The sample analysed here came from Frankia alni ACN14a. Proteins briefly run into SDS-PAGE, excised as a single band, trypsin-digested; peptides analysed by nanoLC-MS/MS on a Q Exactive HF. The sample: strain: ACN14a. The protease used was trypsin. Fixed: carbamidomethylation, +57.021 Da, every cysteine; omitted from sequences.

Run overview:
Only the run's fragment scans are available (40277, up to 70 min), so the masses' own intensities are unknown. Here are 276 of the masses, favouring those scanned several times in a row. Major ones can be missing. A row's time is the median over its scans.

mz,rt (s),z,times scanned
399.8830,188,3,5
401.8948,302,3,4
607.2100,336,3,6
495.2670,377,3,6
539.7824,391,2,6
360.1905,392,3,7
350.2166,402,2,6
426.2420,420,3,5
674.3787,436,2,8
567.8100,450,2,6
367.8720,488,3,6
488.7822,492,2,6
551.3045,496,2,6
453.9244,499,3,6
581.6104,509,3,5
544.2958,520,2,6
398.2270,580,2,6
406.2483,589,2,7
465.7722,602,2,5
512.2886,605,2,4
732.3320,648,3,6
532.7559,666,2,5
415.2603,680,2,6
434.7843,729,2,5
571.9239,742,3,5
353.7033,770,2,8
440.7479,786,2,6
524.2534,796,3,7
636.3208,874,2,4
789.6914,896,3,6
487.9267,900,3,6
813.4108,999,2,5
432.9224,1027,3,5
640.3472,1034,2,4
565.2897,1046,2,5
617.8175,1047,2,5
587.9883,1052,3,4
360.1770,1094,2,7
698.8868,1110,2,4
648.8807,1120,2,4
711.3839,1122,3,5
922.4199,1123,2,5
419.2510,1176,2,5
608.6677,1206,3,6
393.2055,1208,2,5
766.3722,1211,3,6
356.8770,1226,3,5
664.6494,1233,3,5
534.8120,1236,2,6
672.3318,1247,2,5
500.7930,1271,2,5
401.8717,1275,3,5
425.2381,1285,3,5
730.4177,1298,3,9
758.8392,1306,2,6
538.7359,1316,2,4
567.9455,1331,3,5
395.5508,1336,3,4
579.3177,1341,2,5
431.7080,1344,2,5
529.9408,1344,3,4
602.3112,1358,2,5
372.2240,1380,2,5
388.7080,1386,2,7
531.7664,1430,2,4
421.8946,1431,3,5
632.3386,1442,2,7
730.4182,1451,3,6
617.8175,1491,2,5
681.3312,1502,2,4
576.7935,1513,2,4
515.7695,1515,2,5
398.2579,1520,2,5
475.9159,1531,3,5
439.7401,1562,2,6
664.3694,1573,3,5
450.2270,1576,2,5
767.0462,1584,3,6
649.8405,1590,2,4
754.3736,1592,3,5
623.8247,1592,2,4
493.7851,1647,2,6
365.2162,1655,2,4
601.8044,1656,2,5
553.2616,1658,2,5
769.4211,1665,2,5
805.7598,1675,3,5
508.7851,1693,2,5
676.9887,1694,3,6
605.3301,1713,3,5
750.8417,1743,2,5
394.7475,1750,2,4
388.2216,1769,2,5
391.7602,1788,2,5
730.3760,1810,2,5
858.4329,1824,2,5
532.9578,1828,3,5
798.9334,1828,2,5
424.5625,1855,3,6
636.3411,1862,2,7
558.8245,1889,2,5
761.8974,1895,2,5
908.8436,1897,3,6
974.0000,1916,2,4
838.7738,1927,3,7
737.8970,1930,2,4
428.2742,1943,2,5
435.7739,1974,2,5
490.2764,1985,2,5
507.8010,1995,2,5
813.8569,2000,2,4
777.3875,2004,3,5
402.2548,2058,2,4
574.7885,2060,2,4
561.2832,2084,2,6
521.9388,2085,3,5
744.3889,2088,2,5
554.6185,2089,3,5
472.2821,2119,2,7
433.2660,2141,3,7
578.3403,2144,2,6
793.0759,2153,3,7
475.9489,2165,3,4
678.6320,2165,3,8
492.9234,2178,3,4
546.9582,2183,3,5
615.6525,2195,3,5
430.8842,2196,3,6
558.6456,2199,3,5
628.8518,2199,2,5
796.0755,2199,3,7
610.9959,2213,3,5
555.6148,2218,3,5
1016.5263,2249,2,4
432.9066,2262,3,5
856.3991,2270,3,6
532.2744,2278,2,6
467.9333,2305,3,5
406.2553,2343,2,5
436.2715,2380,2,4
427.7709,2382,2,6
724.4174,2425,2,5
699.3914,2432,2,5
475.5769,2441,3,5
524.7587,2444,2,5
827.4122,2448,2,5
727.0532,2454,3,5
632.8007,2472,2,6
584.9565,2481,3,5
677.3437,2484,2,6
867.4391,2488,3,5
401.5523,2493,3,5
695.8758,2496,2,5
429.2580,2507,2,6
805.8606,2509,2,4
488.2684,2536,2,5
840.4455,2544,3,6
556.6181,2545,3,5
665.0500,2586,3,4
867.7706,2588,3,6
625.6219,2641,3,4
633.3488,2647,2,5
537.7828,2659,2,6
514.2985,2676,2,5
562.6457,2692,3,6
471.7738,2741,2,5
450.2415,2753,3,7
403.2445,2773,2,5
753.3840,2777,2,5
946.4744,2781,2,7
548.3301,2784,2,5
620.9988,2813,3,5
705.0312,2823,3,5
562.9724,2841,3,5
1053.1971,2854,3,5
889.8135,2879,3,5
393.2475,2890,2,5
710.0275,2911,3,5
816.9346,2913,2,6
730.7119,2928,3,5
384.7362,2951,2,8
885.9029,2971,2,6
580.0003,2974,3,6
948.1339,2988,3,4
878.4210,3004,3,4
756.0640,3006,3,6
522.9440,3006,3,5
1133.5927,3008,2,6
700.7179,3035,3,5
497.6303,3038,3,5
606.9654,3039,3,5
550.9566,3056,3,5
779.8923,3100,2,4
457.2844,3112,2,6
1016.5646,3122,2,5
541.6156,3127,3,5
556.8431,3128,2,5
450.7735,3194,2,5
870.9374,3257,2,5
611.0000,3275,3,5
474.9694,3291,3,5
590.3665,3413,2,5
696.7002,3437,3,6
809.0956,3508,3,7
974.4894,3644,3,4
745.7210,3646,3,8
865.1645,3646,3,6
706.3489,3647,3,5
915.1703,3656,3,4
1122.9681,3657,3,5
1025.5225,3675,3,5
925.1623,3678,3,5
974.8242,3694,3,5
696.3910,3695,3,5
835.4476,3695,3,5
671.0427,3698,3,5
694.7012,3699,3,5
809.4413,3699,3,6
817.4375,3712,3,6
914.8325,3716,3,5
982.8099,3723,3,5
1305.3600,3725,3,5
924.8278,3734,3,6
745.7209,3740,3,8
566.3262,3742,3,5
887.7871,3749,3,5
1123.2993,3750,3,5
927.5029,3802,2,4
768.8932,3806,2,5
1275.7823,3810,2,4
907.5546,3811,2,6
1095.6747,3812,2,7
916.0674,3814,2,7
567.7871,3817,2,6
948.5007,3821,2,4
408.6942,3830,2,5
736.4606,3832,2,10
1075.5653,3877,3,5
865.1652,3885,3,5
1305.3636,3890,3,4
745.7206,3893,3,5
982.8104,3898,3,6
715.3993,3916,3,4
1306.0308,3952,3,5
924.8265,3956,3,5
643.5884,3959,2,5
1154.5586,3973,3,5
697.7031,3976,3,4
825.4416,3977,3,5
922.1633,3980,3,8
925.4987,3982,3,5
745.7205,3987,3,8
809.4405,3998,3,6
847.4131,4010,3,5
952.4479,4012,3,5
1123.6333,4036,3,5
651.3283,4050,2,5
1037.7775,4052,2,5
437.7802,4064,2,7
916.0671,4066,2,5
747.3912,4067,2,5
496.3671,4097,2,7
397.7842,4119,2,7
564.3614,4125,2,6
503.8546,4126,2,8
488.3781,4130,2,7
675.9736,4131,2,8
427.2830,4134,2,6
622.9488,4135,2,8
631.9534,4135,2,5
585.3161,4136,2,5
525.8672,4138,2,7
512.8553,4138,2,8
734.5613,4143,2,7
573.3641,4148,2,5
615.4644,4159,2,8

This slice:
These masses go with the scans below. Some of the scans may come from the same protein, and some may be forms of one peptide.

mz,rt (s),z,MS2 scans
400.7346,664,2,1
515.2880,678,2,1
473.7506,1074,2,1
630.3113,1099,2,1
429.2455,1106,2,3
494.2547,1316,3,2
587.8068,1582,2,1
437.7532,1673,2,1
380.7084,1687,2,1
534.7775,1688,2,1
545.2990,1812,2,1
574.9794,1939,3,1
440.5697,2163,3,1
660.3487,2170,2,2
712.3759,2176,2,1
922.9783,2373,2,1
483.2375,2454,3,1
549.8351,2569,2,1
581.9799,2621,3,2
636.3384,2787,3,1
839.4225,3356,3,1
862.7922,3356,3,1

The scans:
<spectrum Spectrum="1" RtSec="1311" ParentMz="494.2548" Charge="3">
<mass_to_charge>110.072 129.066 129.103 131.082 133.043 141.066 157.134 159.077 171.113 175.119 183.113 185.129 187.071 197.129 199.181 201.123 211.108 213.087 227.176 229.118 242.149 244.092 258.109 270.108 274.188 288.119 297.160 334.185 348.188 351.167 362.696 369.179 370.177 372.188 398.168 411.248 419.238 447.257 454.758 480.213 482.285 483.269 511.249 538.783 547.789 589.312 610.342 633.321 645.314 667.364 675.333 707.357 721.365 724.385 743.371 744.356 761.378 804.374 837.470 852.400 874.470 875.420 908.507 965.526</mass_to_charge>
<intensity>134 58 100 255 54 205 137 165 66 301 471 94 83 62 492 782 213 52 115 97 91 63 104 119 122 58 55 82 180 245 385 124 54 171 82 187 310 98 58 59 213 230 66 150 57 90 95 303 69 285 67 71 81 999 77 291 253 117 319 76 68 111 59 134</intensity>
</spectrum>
Fragment assignments: 175.119 [y1+]; 274.188 [y2+]; 411.248 [y3+]; 482.285 [y4+]; 610.342 [y5+]; 667.364 [y6+]; 334.185 [y6++]; 724.385 [y7+]; 362.696 [y7++]; 837.470 [y8+]; 419.238 [y8++]; 908.507 [y9+]; 454.758 [y9++]; 965.526 [y10+]; 483.269 [y10++]; 547.789 [y11++]; 229.118 [b2+]; 297.160 [y5-NH3++]; 707.357 [y7-NH3+]; 538.783 [y11-H2O++]; 589.312 [y12-H2O++]; 211.108 [b2-H2O+]; 369.179 [b4-H2O+]; 645.314 [b14-NH3++]; 201.123 [a2+]; 129.066 [GA internal]; 131.082 [GT-CO internal]; 141.066 [GT-H2O internal]; 157.134 [AL-CO internal]; 159.077 [GT internal]; 171.113 [LG internal]; 185.129 [AL internal]; 187.071 [EG internal]; 242.149 [GAL internal]; 258.109 [EGA internal]; 270.108 [GTE-H2O internal]; 288.119 [GTE internal]; 110.072 [Imm-H]
Suggested sequence: EVGTEGALGGQAHVR
Match confidence: secure, 99%
Next best: none
From: Circadian input-output histidine kinase CikA (FRAAL6414, Q0RBZ3)

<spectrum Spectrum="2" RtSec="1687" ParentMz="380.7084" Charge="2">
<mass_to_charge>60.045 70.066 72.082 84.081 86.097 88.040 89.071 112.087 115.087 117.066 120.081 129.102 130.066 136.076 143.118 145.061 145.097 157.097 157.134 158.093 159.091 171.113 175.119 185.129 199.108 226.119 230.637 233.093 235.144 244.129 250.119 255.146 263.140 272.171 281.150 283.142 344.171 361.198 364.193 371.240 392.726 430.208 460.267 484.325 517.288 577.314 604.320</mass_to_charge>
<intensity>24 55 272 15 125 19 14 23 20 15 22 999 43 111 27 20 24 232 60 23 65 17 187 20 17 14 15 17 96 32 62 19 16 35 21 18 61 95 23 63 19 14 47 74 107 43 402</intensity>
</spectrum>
Fragment assignments: 175.119 [y1+]; 361.198 [y2+]; 460.267 [y3+]; 517.288 [y4+]; 604.320 [y5+]; 157.097 [b2+]; 244.129 [b3+]; 158.093 [y1-NH3+]; 344.171 [y2-NH3+]; 226.119 [b3-H2O+]; 283.142 [b4-H2O+]; 129.102 [a2+]; 117.066 [SG-CO internal]; 145.061 [SG internal]; 430.208 [SGVW internal]; 60.045 [Imm-S]; 72.082 [Imm-V]; 112.087 [Imm-R-NH3]; 159.091 [Imm-W]
Suggested sequence: GVSGVWR
Match confidence: secure, 99%
Next best: none
From: Circadian input-output histidine kinase CikA (FRAAL6414, Q0RBZ3)

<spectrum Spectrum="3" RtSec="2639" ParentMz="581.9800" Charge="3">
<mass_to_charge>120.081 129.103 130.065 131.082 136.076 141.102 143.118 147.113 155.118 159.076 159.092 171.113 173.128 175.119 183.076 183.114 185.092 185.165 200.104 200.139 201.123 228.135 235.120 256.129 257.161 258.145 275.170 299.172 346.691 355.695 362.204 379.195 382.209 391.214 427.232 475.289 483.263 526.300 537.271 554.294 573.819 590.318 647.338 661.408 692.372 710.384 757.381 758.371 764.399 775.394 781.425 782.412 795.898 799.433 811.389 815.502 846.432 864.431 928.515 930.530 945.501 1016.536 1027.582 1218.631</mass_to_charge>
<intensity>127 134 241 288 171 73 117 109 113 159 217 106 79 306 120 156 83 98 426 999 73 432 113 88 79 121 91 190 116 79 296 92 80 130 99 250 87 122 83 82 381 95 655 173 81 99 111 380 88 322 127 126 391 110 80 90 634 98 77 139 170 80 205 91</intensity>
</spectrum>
Fragment assignments: 147.113 [y1+]; 275.170 [y2+]; 362.204 [y3+]; 475.289 [y4+]; 590.318 [y5+]; 647.338 [y6+]; 775.394 [y7+]; 846.432 [y8+]; 945.501 [y9+]; 1016.536 [y10+]; 1218.631 [y12+]; 228.135 [b2+]; 299.172 [b3+]; 427.232 [b4+]; 526.300 [b5+]; 799.433 [b8+]; 129.103 [y1-H2O+]; 257.161 [y2-H2O+]; 258.145 [y2-NH3+]; 757.381 [y7-H2O+]; 758.371 [y7-NH3+]; 379.195 [y7-H2O++]; 710.384 [b7-H2O+]; 781.425 [b8-H2O+]; 782.412 [b8-NH3+]; 200.139 [a2+]; 143.118 [AV-CO internal]; 171.113 [AV internal]; 173.128 [VT-CO internal]; 183.114 [VT-H2O internal]; 200.104 [AQ internal]; 201.123 [VT internal]
Suggested sequence: NIAQVTTAVAQGDLSQK
Match confidence: secure, 99%
Next best: none
From: Circadian input-output histidine kinase CikA (FRAAL6414, Q0RBZ3)

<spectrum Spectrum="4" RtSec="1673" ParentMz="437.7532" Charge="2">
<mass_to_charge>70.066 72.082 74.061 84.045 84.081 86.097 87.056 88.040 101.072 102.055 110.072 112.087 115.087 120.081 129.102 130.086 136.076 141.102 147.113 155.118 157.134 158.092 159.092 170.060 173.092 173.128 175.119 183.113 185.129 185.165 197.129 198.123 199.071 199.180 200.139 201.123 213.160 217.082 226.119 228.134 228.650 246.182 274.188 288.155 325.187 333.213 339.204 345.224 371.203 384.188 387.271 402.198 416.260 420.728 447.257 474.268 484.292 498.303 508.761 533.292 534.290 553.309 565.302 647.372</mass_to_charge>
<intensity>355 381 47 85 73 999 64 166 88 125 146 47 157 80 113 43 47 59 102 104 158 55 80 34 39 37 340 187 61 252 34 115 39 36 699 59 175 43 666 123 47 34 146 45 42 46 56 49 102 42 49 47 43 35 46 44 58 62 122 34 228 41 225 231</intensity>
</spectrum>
Fragment assignments: 147.113 [y1+]; 246.182 [y2+]; 333.213 [y3+]; 447.257 [y4+]; 534.290 [y5+]; 647.372 [y6+]; 228.134 [b2+]; 129.102 [y1-H2O+]; 130.086 [y1-NH3+]; 87.056 [a1+]; 200.139 [a2+]; 402.198 [LSNS internal]; 72.082 [Imm-V]; 84.081 [Imm-K-NH3]; 86.097 [Imm-L/I]
Suggested sequence: NLLSNSVK
Match confidence: secure, 99%
Next best: none
From: Circadian input-output histidine kinase CikA (FRAAL6414, Q0RBZ3)

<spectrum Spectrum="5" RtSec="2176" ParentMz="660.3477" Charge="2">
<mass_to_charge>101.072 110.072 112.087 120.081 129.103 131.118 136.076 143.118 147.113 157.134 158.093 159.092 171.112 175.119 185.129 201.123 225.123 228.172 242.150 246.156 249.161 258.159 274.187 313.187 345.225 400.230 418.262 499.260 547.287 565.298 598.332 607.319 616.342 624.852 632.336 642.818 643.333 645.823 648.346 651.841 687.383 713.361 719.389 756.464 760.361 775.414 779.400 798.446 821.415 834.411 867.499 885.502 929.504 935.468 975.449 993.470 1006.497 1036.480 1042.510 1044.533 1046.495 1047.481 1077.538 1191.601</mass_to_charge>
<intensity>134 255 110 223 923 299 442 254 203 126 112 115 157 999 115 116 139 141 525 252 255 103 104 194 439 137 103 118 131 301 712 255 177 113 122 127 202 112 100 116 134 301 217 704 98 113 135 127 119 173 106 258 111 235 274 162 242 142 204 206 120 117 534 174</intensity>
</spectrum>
Fragment assignments: 175.119 [y1+]; 616.342 [y5+]; 687.383 [y6+]; 929.504 [y8+]; 1044.533 [y9+]; 1191.601 [y10+]; 158.093 [y1-NH3+]; 598.332 [y5-H2O+]; 258.159 [b2-H2O+]; 651.841 [p-NH3++]; 101.072 [Imm-Q]; 112.087 [Imm-R-NH3]; 120.081 [Imm-F]
Suggested sequence: KFDELAAIQER
Match confidence: probable, 90%
Next best: none
From: Circadian input-output histidine kinase CikA (FRAAL6414, Q0RBZ3)
Another precursor seems to contribute: LQAATDAAMTGLR/2 at m/z 659.84, with 242.150 [b2+]; 313.187 [b3+]; 345.225 [y3+]; 648.346 [y6+]; 719.389 [y7+]; 834.411 [y8+]; 935.468 [y9+]; 1006.497 [y10+]; 1077.538 [y11+]

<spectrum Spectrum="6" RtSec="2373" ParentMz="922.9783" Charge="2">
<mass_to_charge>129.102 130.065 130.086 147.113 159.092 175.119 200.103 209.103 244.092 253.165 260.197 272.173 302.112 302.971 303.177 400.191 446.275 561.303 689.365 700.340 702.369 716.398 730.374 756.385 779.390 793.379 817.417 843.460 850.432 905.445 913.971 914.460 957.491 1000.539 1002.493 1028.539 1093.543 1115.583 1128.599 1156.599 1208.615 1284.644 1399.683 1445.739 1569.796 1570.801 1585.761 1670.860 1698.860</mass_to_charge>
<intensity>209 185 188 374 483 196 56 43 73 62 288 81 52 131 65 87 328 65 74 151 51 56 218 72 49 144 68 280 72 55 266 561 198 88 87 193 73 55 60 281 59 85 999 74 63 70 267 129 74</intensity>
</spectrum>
Fragment assignments: 147.113 [y1+]; 260.197 [y2+]; 446.275 [y3+]; 561.303 [y4+]; 689.365 [y5+]; 817.417 [y6+]; 1002.493 [y8+]; 1115.583 [y9+]; 730.374 [b6+]; 843.460 [b7+]; 957.491 [b8+]; 1028.539 [b9+]; 1156.599 [b10+]; 1284.644 [b11+]; 1399.683 [b12+]; 700.340 [b12++]; 1585.761 [b13+]; 793.379 [b13++]; 1698.860 [b14+]; 129.102 [y1-H2O+]; 130.086 [y1-NH3+]; 779.390 [y13-H2O++]; 253.165 [b2-NH3+]; 1000.539 [a9+]; 1128.599 [a10+]; 1670.860 [a14+]; 913.971 [p-H2O++]; 914.460 [p-NH3++]; 200.103 [AQ internal]; 244.092 [QD internal]; 302.112 [DW internal]; 159.092 [Imm-W]
Suggested sequence: LRETTELNAQQDWLK
Match confidence: secure, 99%
Next best: none
From: Circadian input-output histidine kinase CikA (FRAAL6414, Q0RBZ3)

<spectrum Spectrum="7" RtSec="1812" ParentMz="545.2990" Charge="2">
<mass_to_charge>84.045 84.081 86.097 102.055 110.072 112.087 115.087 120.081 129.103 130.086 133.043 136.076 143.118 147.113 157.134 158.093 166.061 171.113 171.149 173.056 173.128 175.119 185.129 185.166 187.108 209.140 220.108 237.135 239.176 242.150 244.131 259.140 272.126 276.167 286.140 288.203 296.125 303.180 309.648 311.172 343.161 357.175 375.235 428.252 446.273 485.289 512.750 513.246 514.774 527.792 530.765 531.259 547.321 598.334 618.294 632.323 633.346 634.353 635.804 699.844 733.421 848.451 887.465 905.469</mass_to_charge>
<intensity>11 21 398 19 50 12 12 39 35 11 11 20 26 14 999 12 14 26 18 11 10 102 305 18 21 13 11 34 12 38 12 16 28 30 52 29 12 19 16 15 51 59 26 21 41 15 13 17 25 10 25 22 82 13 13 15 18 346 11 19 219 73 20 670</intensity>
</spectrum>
Fragment assignments: 175.119 [y1+]; 276.167 [y2+]; 375.235 [y3+]; 446.273 [y4+]; 547.321 [y5+]; 634.353 [y6+]; 733.421 [y7+]; 848.451 [y8+]; 905.469 [y9+]; 185.129 [b2+]; 242.150 [b3+]; 357.175 [b4+]; 158.093 [y1-NH3+]; 259.140 [y2-NH3+]; 887.465 [y9-H2O+]; 157.134 [a2+]; 143.118 [IG-CO internal]; 171.113 [IG internal]; 173.056 [GD internal]; 187.108 [VS internal]; 272.126 [GDV internal]; 286.140 [IGD internal]; 86.097 [Imm-L/I]; 112.087 [Imm-R-NH3]
Suggested sequence: AIGDVSTAVTR
Match confidence: secure, 99%
Next best: none
From: Circadian input-output histidine kinase CikA (FRAAL6414, Q0RBZ3)

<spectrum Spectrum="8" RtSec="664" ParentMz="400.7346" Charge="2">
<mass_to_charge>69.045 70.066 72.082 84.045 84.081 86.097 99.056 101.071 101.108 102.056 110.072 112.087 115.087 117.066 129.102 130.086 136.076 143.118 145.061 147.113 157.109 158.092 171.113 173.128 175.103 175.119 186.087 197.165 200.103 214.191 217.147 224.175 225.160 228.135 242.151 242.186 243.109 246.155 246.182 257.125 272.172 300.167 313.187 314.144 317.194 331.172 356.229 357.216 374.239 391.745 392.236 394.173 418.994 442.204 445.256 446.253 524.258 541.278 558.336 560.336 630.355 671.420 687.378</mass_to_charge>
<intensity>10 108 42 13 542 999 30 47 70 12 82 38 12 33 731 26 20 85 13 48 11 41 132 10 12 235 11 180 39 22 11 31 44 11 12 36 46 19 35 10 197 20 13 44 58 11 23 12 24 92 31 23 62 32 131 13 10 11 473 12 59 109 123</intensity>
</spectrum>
Fragment assignments: 147.113 [y1+]; 246.182 [y2+]; 374.239 [y3+]; 630.355 [y6+]; 687.378 [y7+]; 171.113 [b2+]; 228.135 [b3+]; 129.102 [y1-H2O+]; 130.086 [y1-NH3+]; 356.229 [y3-H2O+]; 357.216 [y3-NH3+]; 143.118 [a2+]; 243.109 [GGQ internal]; 257.125 [GQA internal]; 314.144 [GGQA internal]; 72.082 [Imm-V]; 84.045 [Imm-Q-NH3]; 84.081 [Imm-K-NH3]; 86.097 [Imm-L/I]; 101.071 [Imm-Q]; 101.108 [Imm-K]
Suggested sequence: LGGQAQVK
Match confidence: secure, 99%
Next best: none
From: Circadian input-output histidine kinase CikA (FRAAL6414, Q0RBZ3)

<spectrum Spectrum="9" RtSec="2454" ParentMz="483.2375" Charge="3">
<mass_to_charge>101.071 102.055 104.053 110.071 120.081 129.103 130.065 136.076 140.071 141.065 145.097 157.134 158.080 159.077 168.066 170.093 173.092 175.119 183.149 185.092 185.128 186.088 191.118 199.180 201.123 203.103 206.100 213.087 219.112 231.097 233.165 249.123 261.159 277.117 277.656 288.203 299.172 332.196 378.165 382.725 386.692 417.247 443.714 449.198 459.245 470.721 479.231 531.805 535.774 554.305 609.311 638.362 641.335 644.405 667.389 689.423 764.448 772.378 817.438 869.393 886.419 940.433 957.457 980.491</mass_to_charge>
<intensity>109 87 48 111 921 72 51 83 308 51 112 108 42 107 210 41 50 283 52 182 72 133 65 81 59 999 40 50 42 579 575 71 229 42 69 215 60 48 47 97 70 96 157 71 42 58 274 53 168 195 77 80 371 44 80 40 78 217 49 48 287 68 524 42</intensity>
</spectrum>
Fragment assignments: 175.119 [y1+]; 288.203 [y2+]; 417.247 [y3+]; 554.305 [y4+]; 277.656 [y4++]; 641.335 [y5+]; 772.378 [y6+]; 386.692 [y6++]; 886.419 [y7+]; 443.714 [y7++]; 957.457 [y8+]; 479.231 [y8++]; 535.774 [y9++]; 609.311 [y10++]; 231.097 [b2+]; 378.165 [b3+]; 869.393 [y7-NH3+]; 940.433 [y8-NH3+]; 470.721 [y8-NH3++]; 213.087 [b2-H2O+]; 203.103 [a2+]; 157.134 [LA-CO internal]; 185.128 [LA internal]; 186.088 [AN internal]; 233.165 [FL-CO internal]; 249.123 [EF-CO internal]; 261.159 [FL internal]; 277.117 [EF internal]; 299.172 [LAN internal]; 332.196 [FLA internal]; 102.055 [Imm-E]; 104.053 [Imm-M]; 110.071 [Imm-H]; 120.081 [Imm-F]
Suggested sequence: TEFLANMSHELR
Match confidence: secure, 99%
Next best: none
From: Circadian input-output histidine kinase CikA (FRAAL6414, Q0RBZ3)

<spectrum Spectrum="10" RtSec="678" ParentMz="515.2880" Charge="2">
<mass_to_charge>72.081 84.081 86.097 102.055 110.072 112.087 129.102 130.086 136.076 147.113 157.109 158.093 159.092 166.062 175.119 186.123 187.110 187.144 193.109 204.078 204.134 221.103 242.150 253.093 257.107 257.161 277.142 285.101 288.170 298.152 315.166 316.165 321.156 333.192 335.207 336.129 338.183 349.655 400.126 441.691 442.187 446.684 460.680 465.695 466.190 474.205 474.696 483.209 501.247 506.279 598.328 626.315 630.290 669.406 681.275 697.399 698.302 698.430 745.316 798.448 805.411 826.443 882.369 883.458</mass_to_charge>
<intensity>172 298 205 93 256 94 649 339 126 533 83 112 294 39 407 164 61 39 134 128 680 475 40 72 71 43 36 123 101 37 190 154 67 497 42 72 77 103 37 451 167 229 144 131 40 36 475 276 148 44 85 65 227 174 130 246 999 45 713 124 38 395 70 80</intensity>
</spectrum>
Fragment assignments: 147.113 [y1+]; 204.134 [y2+]; 598.328 [b6+]; 697.399 [b7+]; 826.443 [b8+]; 883.458 [b9+]; 130.086 [y1-NH3+]; 186.123 [y2-H2O+]; 187.110 [y2-NH3+]; 315.166 [y3-H2O+]; 129.102 [a2+]; 669.406 [a7+]; 798.448 [a8+]; 506.279 [p-H2O++]; 72.081 [Imm-V]; 84.081 [Imm-K-NH3]; 102.055 [Imm-E]; 112.087 [Imm-R-NH3]
Suggested sequence: VGREVGVEGK
Match confidence: probable, 90%
Next best: none
From: Circadian input-output histidine kinase CikA (FRAAL6414, Q0RBZ3)
Another precursor seems to contribute: M[+15.9949]HDEYYR/2 at m/z 515.21, with 175.119 [y1+]; 285.101 [b2+]; 338.183 [y2+]; 400.126 [b3+]; 501.247 [y3+]; 630.290 [y4+]; 745.316 [y5+]; 882.369 [y6+]

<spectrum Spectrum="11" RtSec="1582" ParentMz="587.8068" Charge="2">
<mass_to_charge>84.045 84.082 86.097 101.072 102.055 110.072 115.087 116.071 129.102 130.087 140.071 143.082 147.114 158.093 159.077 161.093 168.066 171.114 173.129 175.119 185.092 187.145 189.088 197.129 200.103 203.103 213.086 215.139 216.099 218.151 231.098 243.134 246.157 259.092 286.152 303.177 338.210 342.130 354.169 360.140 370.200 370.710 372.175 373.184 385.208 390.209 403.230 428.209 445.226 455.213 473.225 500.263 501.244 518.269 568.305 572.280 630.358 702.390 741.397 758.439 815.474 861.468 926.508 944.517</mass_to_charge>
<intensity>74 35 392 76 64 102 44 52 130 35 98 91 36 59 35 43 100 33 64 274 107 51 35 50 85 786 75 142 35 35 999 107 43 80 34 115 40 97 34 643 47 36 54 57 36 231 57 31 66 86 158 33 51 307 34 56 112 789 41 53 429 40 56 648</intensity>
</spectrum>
Fragment assignments: 175.119 [y1+]; 303.177 [y2+]; 390.209 [y3+]; 518.269 [y4+]; 702.390 [y6+]; 815.474 [y7+]; 944.517 [y8+]; 231.098 [b2+]; 360.140 [b3+]; 473.225 [b4+]; 158.093 [y1-NH3+]; 286.152 [y2-NH3+]; 373.184 [y3-NH3+]; 500.263 [y4-H2O+]; 501.244 [y4-NH3+]; 572.280 [y5-NH3+]; 926.508 [y8-H2O+]; 213.086 [b2-H2O+]; 342.130 [b3-H2O+]; 455.213 [b4-H2O+]; 203.103 [a2+]; 445.226 [a4+]; 200.103 [AQ internal]; 215.139 [EL-CO internal]; 216.099 [QS internal]; 243.134 [EL internal]; 259.092 [EE internal]; 354.169 [EEL-H2O internal]; 372.175 [EEL internal]; 84.045 [Imm-E-H2O]; 86.097 [Imm-L/I]; 101.072 [Imm-Q]; 102.055 [Imm-E]
Suggested sequence: TEELLAQSQR
Match confidence: secure, 99%
Next best: none
From: Circadian input-output histidine kinase CikA (FRAAL6414, Q0RBZ3)

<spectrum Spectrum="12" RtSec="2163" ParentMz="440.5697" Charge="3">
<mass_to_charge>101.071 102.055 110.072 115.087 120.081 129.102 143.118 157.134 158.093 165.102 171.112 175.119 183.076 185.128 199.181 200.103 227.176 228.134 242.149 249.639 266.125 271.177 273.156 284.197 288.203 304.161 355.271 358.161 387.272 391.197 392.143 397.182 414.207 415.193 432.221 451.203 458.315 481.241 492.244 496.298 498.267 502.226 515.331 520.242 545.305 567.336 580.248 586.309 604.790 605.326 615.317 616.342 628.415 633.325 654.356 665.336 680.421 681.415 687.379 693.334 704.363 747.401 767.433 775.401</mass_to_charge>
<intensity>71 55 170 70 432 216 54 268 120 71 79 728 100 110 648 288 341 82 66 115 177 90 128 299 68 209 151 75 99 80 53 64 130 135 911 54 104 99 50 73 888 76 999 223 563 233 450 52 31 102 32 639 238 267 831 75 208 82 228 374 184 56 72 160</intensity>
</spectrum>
Same neutral mass as scan 5, at another charge and at about the same time. Shared peaks include that scan's y1+, y5+ and y6+.
Fragment assignments: 175.119 [y1+]; 304.161 [y2+]; 432.221 [y3+]; 545.305 [y4+]; 273.156 [y4++]; 616.342 [y5+]; 687.379 [y6+]; 391.197 [b3+]; 520.242 [b4+]; 633.325 [b5+]; 704.363 [b6+]; 775.401 [b7+]; 158.093 [y1-NH3+]; 414.207 [y3-H2O+]; 415.193 [y3-NH3+]; 502.226 [b4-H2O+]; 615.317 [b5-H2O+]; 492.244 [a4+]; 605.326 [a5+]; 747.401 [a7+]; 358.161 [DEL internal]; 392.143 [FDE internal]; 101.071 [Imm-Q]; 102.055 [Imm-E]; 120.081 [Imm-F]
Suggested sequence: KFDELAAIQER
Match confidence: secure, 99%
Next best: none
From: Circadian input-output histidine kinase CikA (FRAAL6414, Q0RBZ3)
Another precursor seems to contribute: HQQGEIIGAVLR/3 at m/z 440.92, with 266.125 [b2+]; 288.203 [y2+]; 387.272 [y3+]; 451.203 [b4+]; 515.331 [y5+]; 580.248 [b5+]; 628.415 [y6+]; 693.334 [b6+]

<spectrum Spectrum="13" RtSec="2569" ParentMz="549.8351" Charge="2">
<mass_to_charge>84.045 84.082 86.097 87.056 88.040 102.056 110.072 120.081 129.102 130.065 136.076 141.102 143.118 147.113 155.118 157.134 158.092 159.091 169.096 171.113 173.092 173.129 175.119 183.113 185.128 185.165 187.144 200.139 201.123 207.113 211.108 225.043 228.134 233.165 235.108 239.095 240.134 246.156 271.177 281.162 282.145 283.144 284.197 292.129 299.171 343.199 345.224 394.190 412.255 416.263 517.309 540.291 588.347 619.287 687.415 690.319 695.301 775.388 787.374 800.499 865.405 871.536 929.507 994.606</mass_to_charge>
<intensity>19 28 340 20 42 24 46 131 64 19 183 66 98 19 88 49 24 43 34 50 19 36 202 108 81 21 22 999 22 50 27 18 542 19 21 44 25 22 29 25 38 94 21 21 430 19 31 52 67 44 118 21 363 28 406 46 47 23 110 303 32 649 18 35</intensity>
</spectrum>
Fragment assignments: 175.119 [y1+]; 246.156 [y2+]; 345.224 [y3+]; 416.263 [y4+]; 517.309 [y5+]; 588.347 [y6+]; 687.415 [y7+]; 800.499 [y8+]; 871.536 [y9+]; 228.134 [b2+]; 299.171 [b3+]; 412.255 [b4+]; 158.092 [y1-NH3+]; 211.108 [b2-NH3+]; 281.162 [b3-H2O+]; 282.145 [b3-NH3+]; 87.056 [a1+]; 200.139 [a2+]; 271.177 [a3+]; 143.118 [VA-CO internal]; 157.134 [IA-CO internal]; 171.113 [VA internal]; 173.092 [AT internal]; 185.128 [IA internal]; 284.197 [ALV internal]; 343.199 [VATA internal]; 86.097 [Imm-L/I]
Suggested sequence: NIALVATAVAR
Match confidence: secure, 99%
Next best: none
From: Circadian input-output histidine kinase CikA (FRAAL6414, Q0RBZ3)

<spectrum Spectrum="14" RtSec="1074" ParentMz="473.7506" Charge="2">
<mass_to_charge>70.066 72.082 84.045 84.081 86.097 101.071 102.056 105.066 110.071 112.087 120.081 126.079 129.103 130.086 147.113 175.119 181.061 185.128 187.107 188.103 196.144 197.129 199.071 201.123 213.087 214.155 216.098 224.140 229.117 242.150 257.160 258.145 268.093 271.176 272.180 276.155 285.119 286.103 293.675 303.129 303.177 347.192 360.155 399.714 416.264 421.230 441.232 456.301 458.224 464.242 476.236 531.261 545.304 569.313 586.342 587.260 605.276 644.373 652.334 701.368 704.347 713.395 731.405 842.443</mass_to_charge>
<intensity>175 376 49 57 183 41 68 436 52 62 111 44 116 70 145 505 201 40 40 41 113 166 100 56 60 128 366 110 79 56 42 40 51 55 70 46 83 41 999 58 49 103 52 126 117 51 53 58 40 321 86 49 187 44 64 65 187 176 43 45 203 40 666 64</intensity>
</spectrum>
Fragment assignments: 175.119 [y1+]; 303.177 [y2+]; 416.264 [y3+]; 545.304 [y4+]; 644.373 [y5+]; 731.405 [y6+]; 216.098 [b2+]; 303.129 [b3+]; 713.395 [y6-H2O+]; 842.443 [y7-NH3+]; 421.230 [y7-H2O++]; 199.071 [b2-NH3+]; 285.119 [b3-H2O+]; 286.103 [b3-NH3+]; 188.103 [a2+]; 72.082 [Imm-V]; 84.045 [Imm-E-H2O]; 86.097 [Imm-L/I]; 101.071 [Imm-Q]; 102.056 [Imm-E]; 112.087 [Imm-R-NH3]
Suggested sequence: SQSVELQR
Match confidence: secure, 99%
Next best: none
From: Circadian input-output histidine kinase CikA (FRAAL6414, Q0RBZ3)

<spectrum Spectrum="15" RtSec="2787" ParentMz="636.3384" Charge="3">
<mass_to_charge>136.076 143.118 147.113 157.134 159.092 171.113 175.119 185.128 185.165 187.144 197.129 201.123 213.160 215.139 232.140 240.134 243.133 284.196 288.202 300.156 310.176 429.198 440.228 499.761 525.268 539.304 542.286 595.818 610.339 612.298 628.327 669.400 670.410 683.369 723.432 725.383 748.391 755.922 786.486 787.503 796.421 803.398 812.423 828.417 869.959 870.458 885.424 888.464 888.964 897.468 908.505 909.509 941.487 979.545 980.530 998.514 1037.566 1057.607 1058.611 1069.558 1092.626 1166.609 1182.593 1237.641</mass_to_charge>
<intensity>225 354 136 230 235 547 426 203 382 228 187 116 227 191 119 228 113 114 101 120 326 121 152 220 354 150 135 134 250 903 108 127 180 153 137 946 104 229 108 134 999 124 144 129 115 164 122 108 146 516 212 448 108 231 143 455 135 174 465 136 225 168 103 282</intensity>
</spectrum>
Fragment assignments: 147.113 [y1+]; 310.176 [y2+]; 525.268 [y4+]; 612.298 [y5+]; 725.383 [y6+]; 796.421 [y7+]; 909.509 [y8+]; 1037.566 [y9+]; 1166.609 [y10+]; 1237.641 [y11+]; 683.369 [y12++]; 812.423 [y14++]; 897.468 [y16++]; 171.113 [b2+]; 284.196 [b3+]; 542.286 [b5+]; 870.458 [b8+]; 998.514 [b9+]; 499.761 [b9++]; 888.464 [y16-H2O++]; 888.964 [y16-NH3++]; 143.118 [a2+]; 157.134 [LA-CO internal]; 185.128 [LA internal]; 201.123 [LS internal]; 215.139 [LE-CO internal]; 243.133 [LE internal]; 300.156 [GLE internal]; 429.198 [GLEE internal]; 136.076 [Imm-Y]
Suggested sequence: IGLEEKAEQLALSSQYK
Match confidence: probable, 90%
Next best: none
From: Circadian input-output histidine kinase CikA (FRAAL6414, Q0RBZ3)

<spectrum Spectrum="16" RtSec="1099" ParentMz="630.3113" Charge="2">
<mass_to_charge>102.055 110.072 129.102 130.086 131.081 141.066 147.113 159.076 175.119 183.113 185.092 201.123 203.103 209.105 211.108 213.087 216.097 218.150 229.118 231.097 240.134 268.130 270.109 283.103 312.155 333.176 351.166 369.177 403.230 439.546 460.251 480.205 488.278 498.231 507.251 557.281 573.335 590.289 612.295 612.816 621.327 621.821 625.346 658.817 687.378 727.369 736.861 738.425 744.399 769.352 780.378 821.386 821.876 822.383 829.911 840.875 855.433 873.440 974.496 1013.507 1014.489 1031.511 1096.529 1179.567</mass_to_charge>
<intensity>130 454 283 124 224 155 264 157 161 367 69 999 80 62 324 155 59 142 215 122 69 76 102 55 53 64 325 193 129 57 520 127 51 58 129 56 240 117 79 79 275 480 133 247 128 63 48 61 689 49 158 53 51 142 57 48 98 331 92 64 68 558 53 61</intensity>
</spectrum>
Fragment assignments: 147.113 [y1+]; 218.150 [y2+]; 403.230 [y4+]; 460.251 [y5+]; 573.335 [y6+]; 687.378 [y7+]; 744.399 [y8+]; 873.440 [y9+]; 974.496 [y10+]; 1031.511 [y11+]; 229.118 [b2+]; 129.102 [y1-H2O+]; 130.086 [y1-NH3+]; 727.369 [y8-NH3+]; 855.433 [y9-H2O+]; 1013.507 [y11-H2O+]; 1014.489 [y11-NH3+]; 507.251 [y11-H2O++]; 557.281 [y12-NH3++]; 211.108 [b2-H2O+]; 268.130 [b3-H2O+]; 369.177 [b4-H2O+]; 102.055 [a1+]; 201.123 [a2+]; 131.081 [GT-CO internal]; 141.066 [GT-H2O internal]; 159.076 [GT internal]; 203.103 [TE-CO internal]; 213.087 [TE-H2O internal]; 231.097 [TE internal]
Suggested sequence: EVGTEGNLGGQAK
Match confidence: probable, 90%
Next best: none
From: Circadian input-output histidine kinase CikA (FRAAL6414, Q0RBZ3)

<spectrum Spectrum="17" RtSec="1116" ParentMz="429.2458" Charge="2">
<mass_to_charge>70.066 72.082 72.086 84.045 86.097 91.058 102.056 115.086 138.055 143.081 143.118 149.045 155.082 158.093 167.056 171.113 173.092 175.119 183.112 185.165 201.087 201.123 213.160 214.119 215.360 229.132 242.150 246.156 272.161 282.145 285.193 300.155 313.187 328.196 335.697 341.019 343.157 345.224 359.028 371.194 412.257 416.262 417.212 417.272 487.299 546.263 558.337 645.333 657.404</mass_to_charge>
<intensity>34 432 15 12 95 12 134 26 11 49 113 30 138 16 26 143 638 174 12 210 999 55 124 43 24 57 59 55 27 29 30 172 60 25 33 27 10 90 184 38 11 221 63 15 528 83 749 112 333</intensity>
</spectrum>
Fragment assignments: 175.119 [y1+]; 246.156 [y2+]; 345.224 [y3+]; 416.262 [y4+]; 487.299 [y5+]; 558.337 [y6+]; 657.404 [y7+]; 201.087 [b2+]; 300.155 [b3+]; 371.194 [b4+]; 158.093 [y1-NH3+]; 229.132 [y2-NH3+]; 328.196 [y3-NH3+]; 282.145 [b3-H2O+]; 173.092 [a2+]; 272.161 [a3+]; 115.086 [AA-CO internal]; 143.081 [AA internal]; 143.118 [VA-CO internal]; 171.113 [VA internal]; 214.119 [AAA internal]; 242.150 [VAA internal]; 313.187 [VAAA internal]; 72.082 [Imm-V]; 84.045 [Imm-E-H2O]; 102.056 [Imm-E]
Suggested sequence: AEVAAAVAR
Match confidence: secure, 99%
Next best: none
From: Circadian input-output histidine kinase CikA (FRAAL6414, Q0RBZ3)

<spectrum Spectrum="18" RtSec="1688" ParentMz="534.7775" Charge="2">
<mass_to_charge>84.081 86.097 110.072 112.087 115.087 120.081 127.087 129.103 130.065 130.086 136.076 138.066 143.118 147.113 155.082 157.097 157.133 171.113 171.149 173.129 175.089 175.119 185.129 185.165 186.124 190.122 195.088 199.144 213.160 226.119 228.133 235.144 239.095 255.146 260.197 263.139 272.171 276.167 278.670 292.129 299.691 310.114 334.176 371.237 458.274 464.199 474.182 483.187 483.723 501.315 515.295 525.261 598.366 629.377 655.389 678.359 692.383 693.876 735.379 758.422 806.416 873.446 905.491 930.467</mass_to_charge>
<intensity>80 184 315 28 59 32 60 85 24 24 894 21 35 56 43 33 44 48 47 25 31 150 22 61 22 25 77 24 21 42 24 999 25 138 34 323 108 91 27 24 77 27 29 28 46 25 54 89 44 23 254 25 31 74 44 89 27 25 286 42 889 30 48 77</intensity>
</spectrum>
Fragment assignments: 175.119 [y1+]; 272.171 [y2+]; 371.237 [y3+]; 458.274 [y4+]; 515.295 [y5+]; 678.359 [y6+]; 735.379 [y7+]; 806.416 [y8+]; 905.491 [y9+]; 263.139 [b2+]; 334.176 [b3+]; 255.146 [y2-NH3+]; 235.144 [a2+]; 143.118 [VA-CO internal]; 171.113 [VA internal]; 228.133 [VAG internal]; 292.129 [AGY internal]; 112.087 [Imm-R-NH3]; 136.076 [Imm-Y]
Suggested sequence: YVAGYGSVPR
Match confidence: secure, 99%
Next best: none
From: Circadian input-output histidine kinase CikA (FRAAL6414, Q0RBZ3)

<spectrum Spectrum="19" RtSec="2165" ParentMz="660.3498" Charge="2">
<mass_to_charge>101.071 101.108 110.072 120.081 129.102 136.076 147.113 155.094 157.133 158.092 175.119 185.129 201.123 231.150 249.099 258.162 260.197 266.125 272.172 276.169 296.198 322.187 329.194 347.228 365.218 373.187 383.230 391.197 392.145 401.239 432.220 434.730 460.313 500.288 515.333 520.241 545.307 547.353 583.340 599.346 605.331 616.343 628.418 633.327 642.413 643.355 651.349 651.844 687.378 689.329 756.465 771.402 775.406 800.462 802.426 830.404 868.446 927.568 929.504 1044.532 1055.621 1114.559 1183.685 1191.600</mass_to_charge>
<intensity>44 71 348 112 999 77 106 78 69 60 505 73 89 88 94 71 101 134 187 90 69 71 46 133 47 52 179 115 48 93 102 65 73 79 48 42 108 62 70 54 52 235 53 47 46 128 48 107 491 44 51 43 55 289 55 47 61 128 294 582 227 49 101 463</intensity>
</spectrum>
The same neutral mass as scan 12, in a different charge state and at about the same time. Recurring here: that scan's b4+, b5+, b7+, y1+, y3+, y4+, y5+ and y6+.
Fragment assignments: 175.119 [y1+]; 432.220 [y3+]; 545.307 [y4+]; 616.343 [y5+]; 687.378 [y6+]; 800.462 [y7+]; 929.504 [y8+]; 1044.532 [y9+]; 1191.600 [y10+]; 276.169 [b2+]; 391.197 [b3+]; 520.241 [b4+]; 633.327 [b5+]; 775.406 [b7+]; 158.092 [y1-NH3+]; 258.162 [b2-H2O+]; 373.187 [b3-H2O+]; 101.108 [a1+]; 605.331 [a5+]; 651.349 [p-H2O++]; 651.844 [p-NH3++]; 157.133 [LA-CO internal]; 185.129 [LA internal]; 392.145 [FDE internal]; 101.071 [Imm-Q]; 120.081 [Imm-F]
Suggested sequence: KFDELAAIQER
Match confidence: secure, 99%
Next best: none
From: Circadian input-output histidine kinase CikA (FRAAL6414, Q0RBZ3)

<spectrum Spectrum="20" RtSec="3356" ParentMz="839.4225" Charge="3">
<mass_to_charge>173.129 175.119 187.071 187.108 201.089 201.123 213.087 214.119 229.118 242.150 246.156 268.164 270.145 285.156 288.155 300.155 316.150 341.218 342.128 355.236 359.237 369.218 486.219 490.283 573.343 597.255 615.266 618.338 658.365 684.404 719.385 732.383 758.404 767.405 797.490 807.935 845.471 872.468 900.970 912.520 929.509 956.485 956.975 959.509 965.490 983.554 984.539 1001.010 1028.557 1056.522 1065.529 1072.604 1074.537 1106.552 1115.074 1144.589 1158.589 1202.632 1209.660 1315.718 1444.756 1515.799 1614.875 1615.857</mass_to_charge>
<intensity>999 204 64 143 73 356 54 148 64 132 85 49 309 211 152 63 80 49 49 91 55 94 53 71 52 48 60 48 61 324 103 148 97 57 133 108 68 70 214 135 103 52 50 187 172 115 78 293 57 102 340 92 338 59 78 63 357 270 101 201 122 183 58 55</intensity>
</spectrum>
Fragment assignments: 175.119 [y1+]; 246.156 [y2+]; 359.237 [y3+]; 490.283 [y4+]; 618.338 [y5+]; 732.383 [y6+]; 845.471 [y7+]; 959.509 [y8+]; 1074.537 [y9+]; 1202.632 [y10+]; 1315.718 [y11+]; 658.365 [y11++]; 1444.756 [y12+]; 1515.799 [y13+]; 758.404 [y13++]; 1614.875 [y14+]; 807.935 [y14++]; 872.468 [y15++]; 900.970 [y16++]; 965.490 [y17++]; 1001.010 [y18++]; 1065.529 [y19++]; 1115.074 [y20++]; 1158.589 [y21++]; 201.123 [b2+]; 288.155 [b3+]; 1056.522 [y9-H2O+]; 956.485 [y17-H2O++]; 956.975 [y17-NH3++]; 1106.552 [y20-NH3++]; 270.145 [b3-H2O+]; 369.218 [b4-H2O+]; 173.129 [a2+]; 187.071 [EG internal]; 187.108 [SV internal]; 201.089 [EA internal]; 229.118 [VE internal]; 300.155 [VEA internal]; 316.150 [SVE internal]
Suggested sequence: SISVEAEGEVAELKDNINQMIAR
Match confidence: probable, 90%
Next best: none
From: Circadian input-output histidine kinase CikA (FRAAL6414, Q0RBZ3)

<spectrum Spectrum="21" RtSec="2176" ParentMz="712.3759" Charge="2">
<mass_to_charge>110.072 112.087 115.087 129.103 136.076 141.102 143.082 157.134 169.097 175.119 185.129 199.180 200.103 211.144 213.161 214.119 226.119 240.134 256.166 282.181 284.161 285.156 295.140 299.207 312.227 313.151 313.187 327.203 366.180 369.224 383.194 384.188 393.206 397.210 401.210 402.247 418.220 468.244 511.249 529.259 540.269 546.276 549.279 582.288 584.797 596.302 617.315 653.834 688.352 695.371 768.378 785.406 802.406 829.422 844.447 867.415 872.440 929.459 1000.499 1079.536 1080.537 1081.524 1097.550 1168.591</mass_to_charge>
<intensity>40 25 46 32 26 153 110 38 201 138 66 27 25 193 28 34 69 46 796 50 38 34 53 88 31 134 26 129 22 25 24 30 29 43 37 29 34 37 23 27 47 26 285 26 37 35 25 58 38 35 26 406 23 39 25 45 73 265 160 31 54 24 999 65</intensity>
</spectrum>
Fragment assignments: 175.119 [y1+]; 418.220 [y3+]; 546.276 [y4+]; 617.315 [y5+]; 688.352 [y6+]; 785.406 [y7+]; 393.206 [y7++]; 872.440 [y8+]; 929.459 [y9+]; 1000.499 [y10+]; 1097.550 [y11+]; 549.279 [y11++]; 1168.591 [y12+]; 584.797 [y12++]; 143.082 [b2+]; 256.166 [b3+]; 327.203 [b4+]; 768.378 [y7-NH3+]; 1079.536 [y11-H2O+]; 540.269 [y11-H2O++]; 115.087 [a2+]; 299.207 [a4+]; 141.102 [AP-CO internal]; 157.134 [AL-CO internal]; 169.097 [AP internal]; 185.129 [AL internal]; 200.103 [AQ internal]; 226.119 [PAG internal]; 240.134 [APA internal]; 282.181 [LAP internal]; 313.151 [PAGS internal]; 112.087 [Imm-R-NH3]
Suggested sequence: AALAPAGSPAAQGWR
Match confidence: secure, 99%
Next best: none
From: Circadian input-output histidine kinase CikA (FRAAL6414, Q0RBZ3)

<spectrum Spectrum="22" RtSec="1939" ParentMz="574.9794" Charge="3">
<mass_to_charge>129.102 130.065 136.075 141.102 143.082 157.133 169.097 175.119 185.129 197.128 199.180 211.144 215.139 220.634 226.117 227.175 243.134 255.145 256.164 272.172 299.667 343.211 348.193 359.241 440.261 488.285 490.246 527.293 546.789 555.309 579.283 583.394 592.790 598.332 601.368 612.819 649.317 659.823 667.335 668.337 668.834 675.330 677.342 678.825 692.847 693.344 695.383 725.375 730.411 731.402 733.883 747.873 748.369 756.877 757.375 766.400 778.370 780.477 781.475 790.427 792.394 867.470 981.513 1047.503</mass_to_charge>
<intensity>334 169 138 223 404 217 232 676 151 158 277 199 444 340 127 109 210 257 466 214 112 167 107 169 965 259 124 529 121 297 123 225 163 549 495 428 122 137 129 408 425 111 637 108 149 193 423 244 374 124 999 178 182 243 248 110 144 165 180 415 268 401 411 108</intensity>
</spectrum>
Fragment assignments: 175.119 [y1+]; 359.241 [y3+]; 488.285 [y4+]; 601.368 [y5+]; 730.411 [y6+]; 867.470 [y7+]; 981.513 [y8+]; 555.309 [y9++]; 612.819 [y10++]; 677.342 [y11++]; 733.883 [y12++]; 790.427 [y13++]; 143.082 [b2+]; 256.164 [b3+]; 546.789 [y9-NH3++]; 668.337 [y11-H2O++]; 668.834 [y11-NH3++]; 725.375 [y12-NH3++]; 157.133 [AL-CO internal]; 185.129 [AL internal]; 199.180 [LL-CO internal]; 215.139 [LE-CO internal]; 227.175 [LL internal]; 243.134 [LE internal]
Suggested sequence: AALLEDKNHEIELAR with an M+1 precursor
Match confidence: secure, 99%
Next best: none
From: Circadian input-output histidine kinase CikA (FRAAL6414, Q0RBZ3)

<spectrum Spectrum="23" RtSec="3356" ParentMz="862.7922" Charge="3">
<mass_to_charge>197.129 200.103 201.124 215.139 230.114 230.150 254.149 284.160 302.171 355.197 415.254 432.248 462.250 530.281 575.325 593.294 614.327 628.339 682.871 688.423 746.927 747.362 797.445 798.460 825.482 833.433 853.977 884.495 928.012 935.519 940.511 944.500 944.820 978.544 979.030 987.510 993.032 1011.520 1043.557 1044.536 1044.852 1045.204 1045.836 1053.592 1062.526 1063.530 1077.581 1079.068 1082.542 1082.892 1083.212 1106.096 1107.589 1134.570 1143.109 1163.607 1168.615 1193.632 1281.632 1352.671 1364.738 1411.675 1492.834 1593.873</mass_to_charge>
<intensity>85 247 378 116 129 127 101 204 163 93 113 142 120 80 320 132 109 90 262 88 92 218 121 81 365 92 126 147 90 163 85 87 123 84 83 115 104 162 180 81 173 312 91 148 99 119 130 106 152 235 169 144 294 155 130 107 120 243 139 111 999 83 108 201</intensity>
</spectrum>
Fragment assignments: 462.250 [y4+]; 575.325 [y5+]; 688.423 [y6+]; 825.482 [y7+]; 940.511 [y8+]; 1053.592 [y9+]; 1168.615 [y10+]; 1364.738 [y12+]; 682.871 [y12++]; 1492.834 [y13+]; 746.927 [y13++]; 1593.873 [y14+]; 797.445 [y14++]; 853.977 [y15++]; 935.519 [y16++]; 993.032 [y17++]; 1043.557 [y18++]; 1079.068 [y19++]; 1107.589 [y20++]; 1143.109 [y21++]; 1193.632 [y22++]; 201.124 [b2+]; 302.171 [b3+]; 1134.570 [y21-NH3++]; 284.160 [b3-H2O+]; 355.197 [b4-H2O+]; 197.129 [PV internal]; 200.103 [AGA internal]; 215.139 [IT internal]; 230.114 [TAG internal]; 230.150 [TK internal]
Suggested sequence: SITAGATDYITKPVDLDHLLGVMR
Match confidence: secure, 99%
Next best: none
From: Circadian input-output histidine kinase CikA (FRAAL6414, Q0RBZ3)

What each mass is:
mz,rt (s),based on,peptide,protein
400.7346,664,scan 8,LGGQAQVK,Circadian input-output histidine kinase CikA (Q0RBZ3)
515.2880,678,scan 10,VGREVGVEGK,Circadian input-output histidine kinase CikA (Q0RBZ3)
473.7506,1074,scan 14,SQSVELQR,Circadian input-output histidine kinase CikA (Q0RBZ3)
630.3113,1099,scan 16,EVGTEGNLGGQAK,Circadian input-output histidine kinase CikA (Q0RBZ3)
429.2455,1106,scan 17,AEVAAAVAR,Circadian input-output histidine kinase CikA (Q0RBZ3)
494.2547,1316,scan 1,EVGTEGALGGQAHVR,Circadian input-output histidine kinase CikA (Q0RBZ3)
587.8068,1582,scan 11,TEELLAQSQR,Circadian input-output histidine kinase CikA (Q0RBZ3)
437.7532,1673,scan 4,NLLSNSVK,Circadian input-output histidine kinase CikA (Q0RBZ3)
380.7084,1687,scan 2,GVSGVWR,Circadian input-output histidine kinase CikA (Q0RBZ3)
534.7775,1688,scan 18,YVAGYGSVPR,Circadian input-output histidine kinase CikA (Q0RBZ3)
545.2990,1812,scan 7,AIGDVSTAVTR,Circadian input-output histidine kinase CikA (Q0RBZ3)
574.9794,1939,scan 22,AALLEDKNHEIELAR with an M+1 precursor,Circadian input-output histidine kinase CikA (Q0RBZ3)
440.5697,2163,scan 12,KFDELAAIQER,Circadian input-output histidine kinase CikA (Q0RBZ3)
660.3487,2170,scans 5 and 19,KFDELAAIQER,Circadian input-output histidine kinase CikA (Q0RBZ3)
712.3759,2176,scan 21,AALAPAGSPAAQGWR,Circadian input-output histidine kinase CikA (Q0RBZ3)
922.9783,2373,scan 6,LRETTELNAQQDWLK,Circadian input-output histidine kinase CikA (Q0RBZ3)
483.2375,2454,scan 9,TEFLANMSHELR,Circadian input-output histidine kinase CikA (Q0RBZ3)
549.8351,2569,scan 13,NIALVATAVAR,Circadian input-output histidine kinase CikA (Q0RBZ3)
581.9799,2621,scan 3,NIAQVTTAVAQGDLSQK,Circadian input-output histidine kinase CikA (Q0RBZ3)
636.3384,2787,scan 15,IGLEEKAEQLALSSQYK,Circadian input-output histidine kinase CikA (Q0RBZ3)
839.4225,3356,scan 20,SISVEAEGEVAELKDNINQMIAR,Circadian input-output histidine kinase CikA (Q0RBZ3)
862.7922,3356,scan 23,SITAGATDYITKPVDLDHLLGVMR,Circadian input-output histidine kinase CikA (Q0RBZ3)

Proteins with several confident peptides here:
- Scans 1, 2, 3, 4, 5, 6, 7, 8, 9, 10, 11, 12, 13, 14, 15, 16, 17, 18, 19, 20, 21, 22 and 23: 21 peptides of Circadian input-output histidine kinase CikA (FRAAL6414, Q0RBZ3). These scans cover residues 23-33, 141-153, 156-162, 181-197, 240-247, 275-283, 365-375, 417-431, 506-515, 549-559, 565-602, 653-662, 761-770, 777-784, 793-836, 949-956, 1099-1113 and 1344-1367 of its 1371 residues.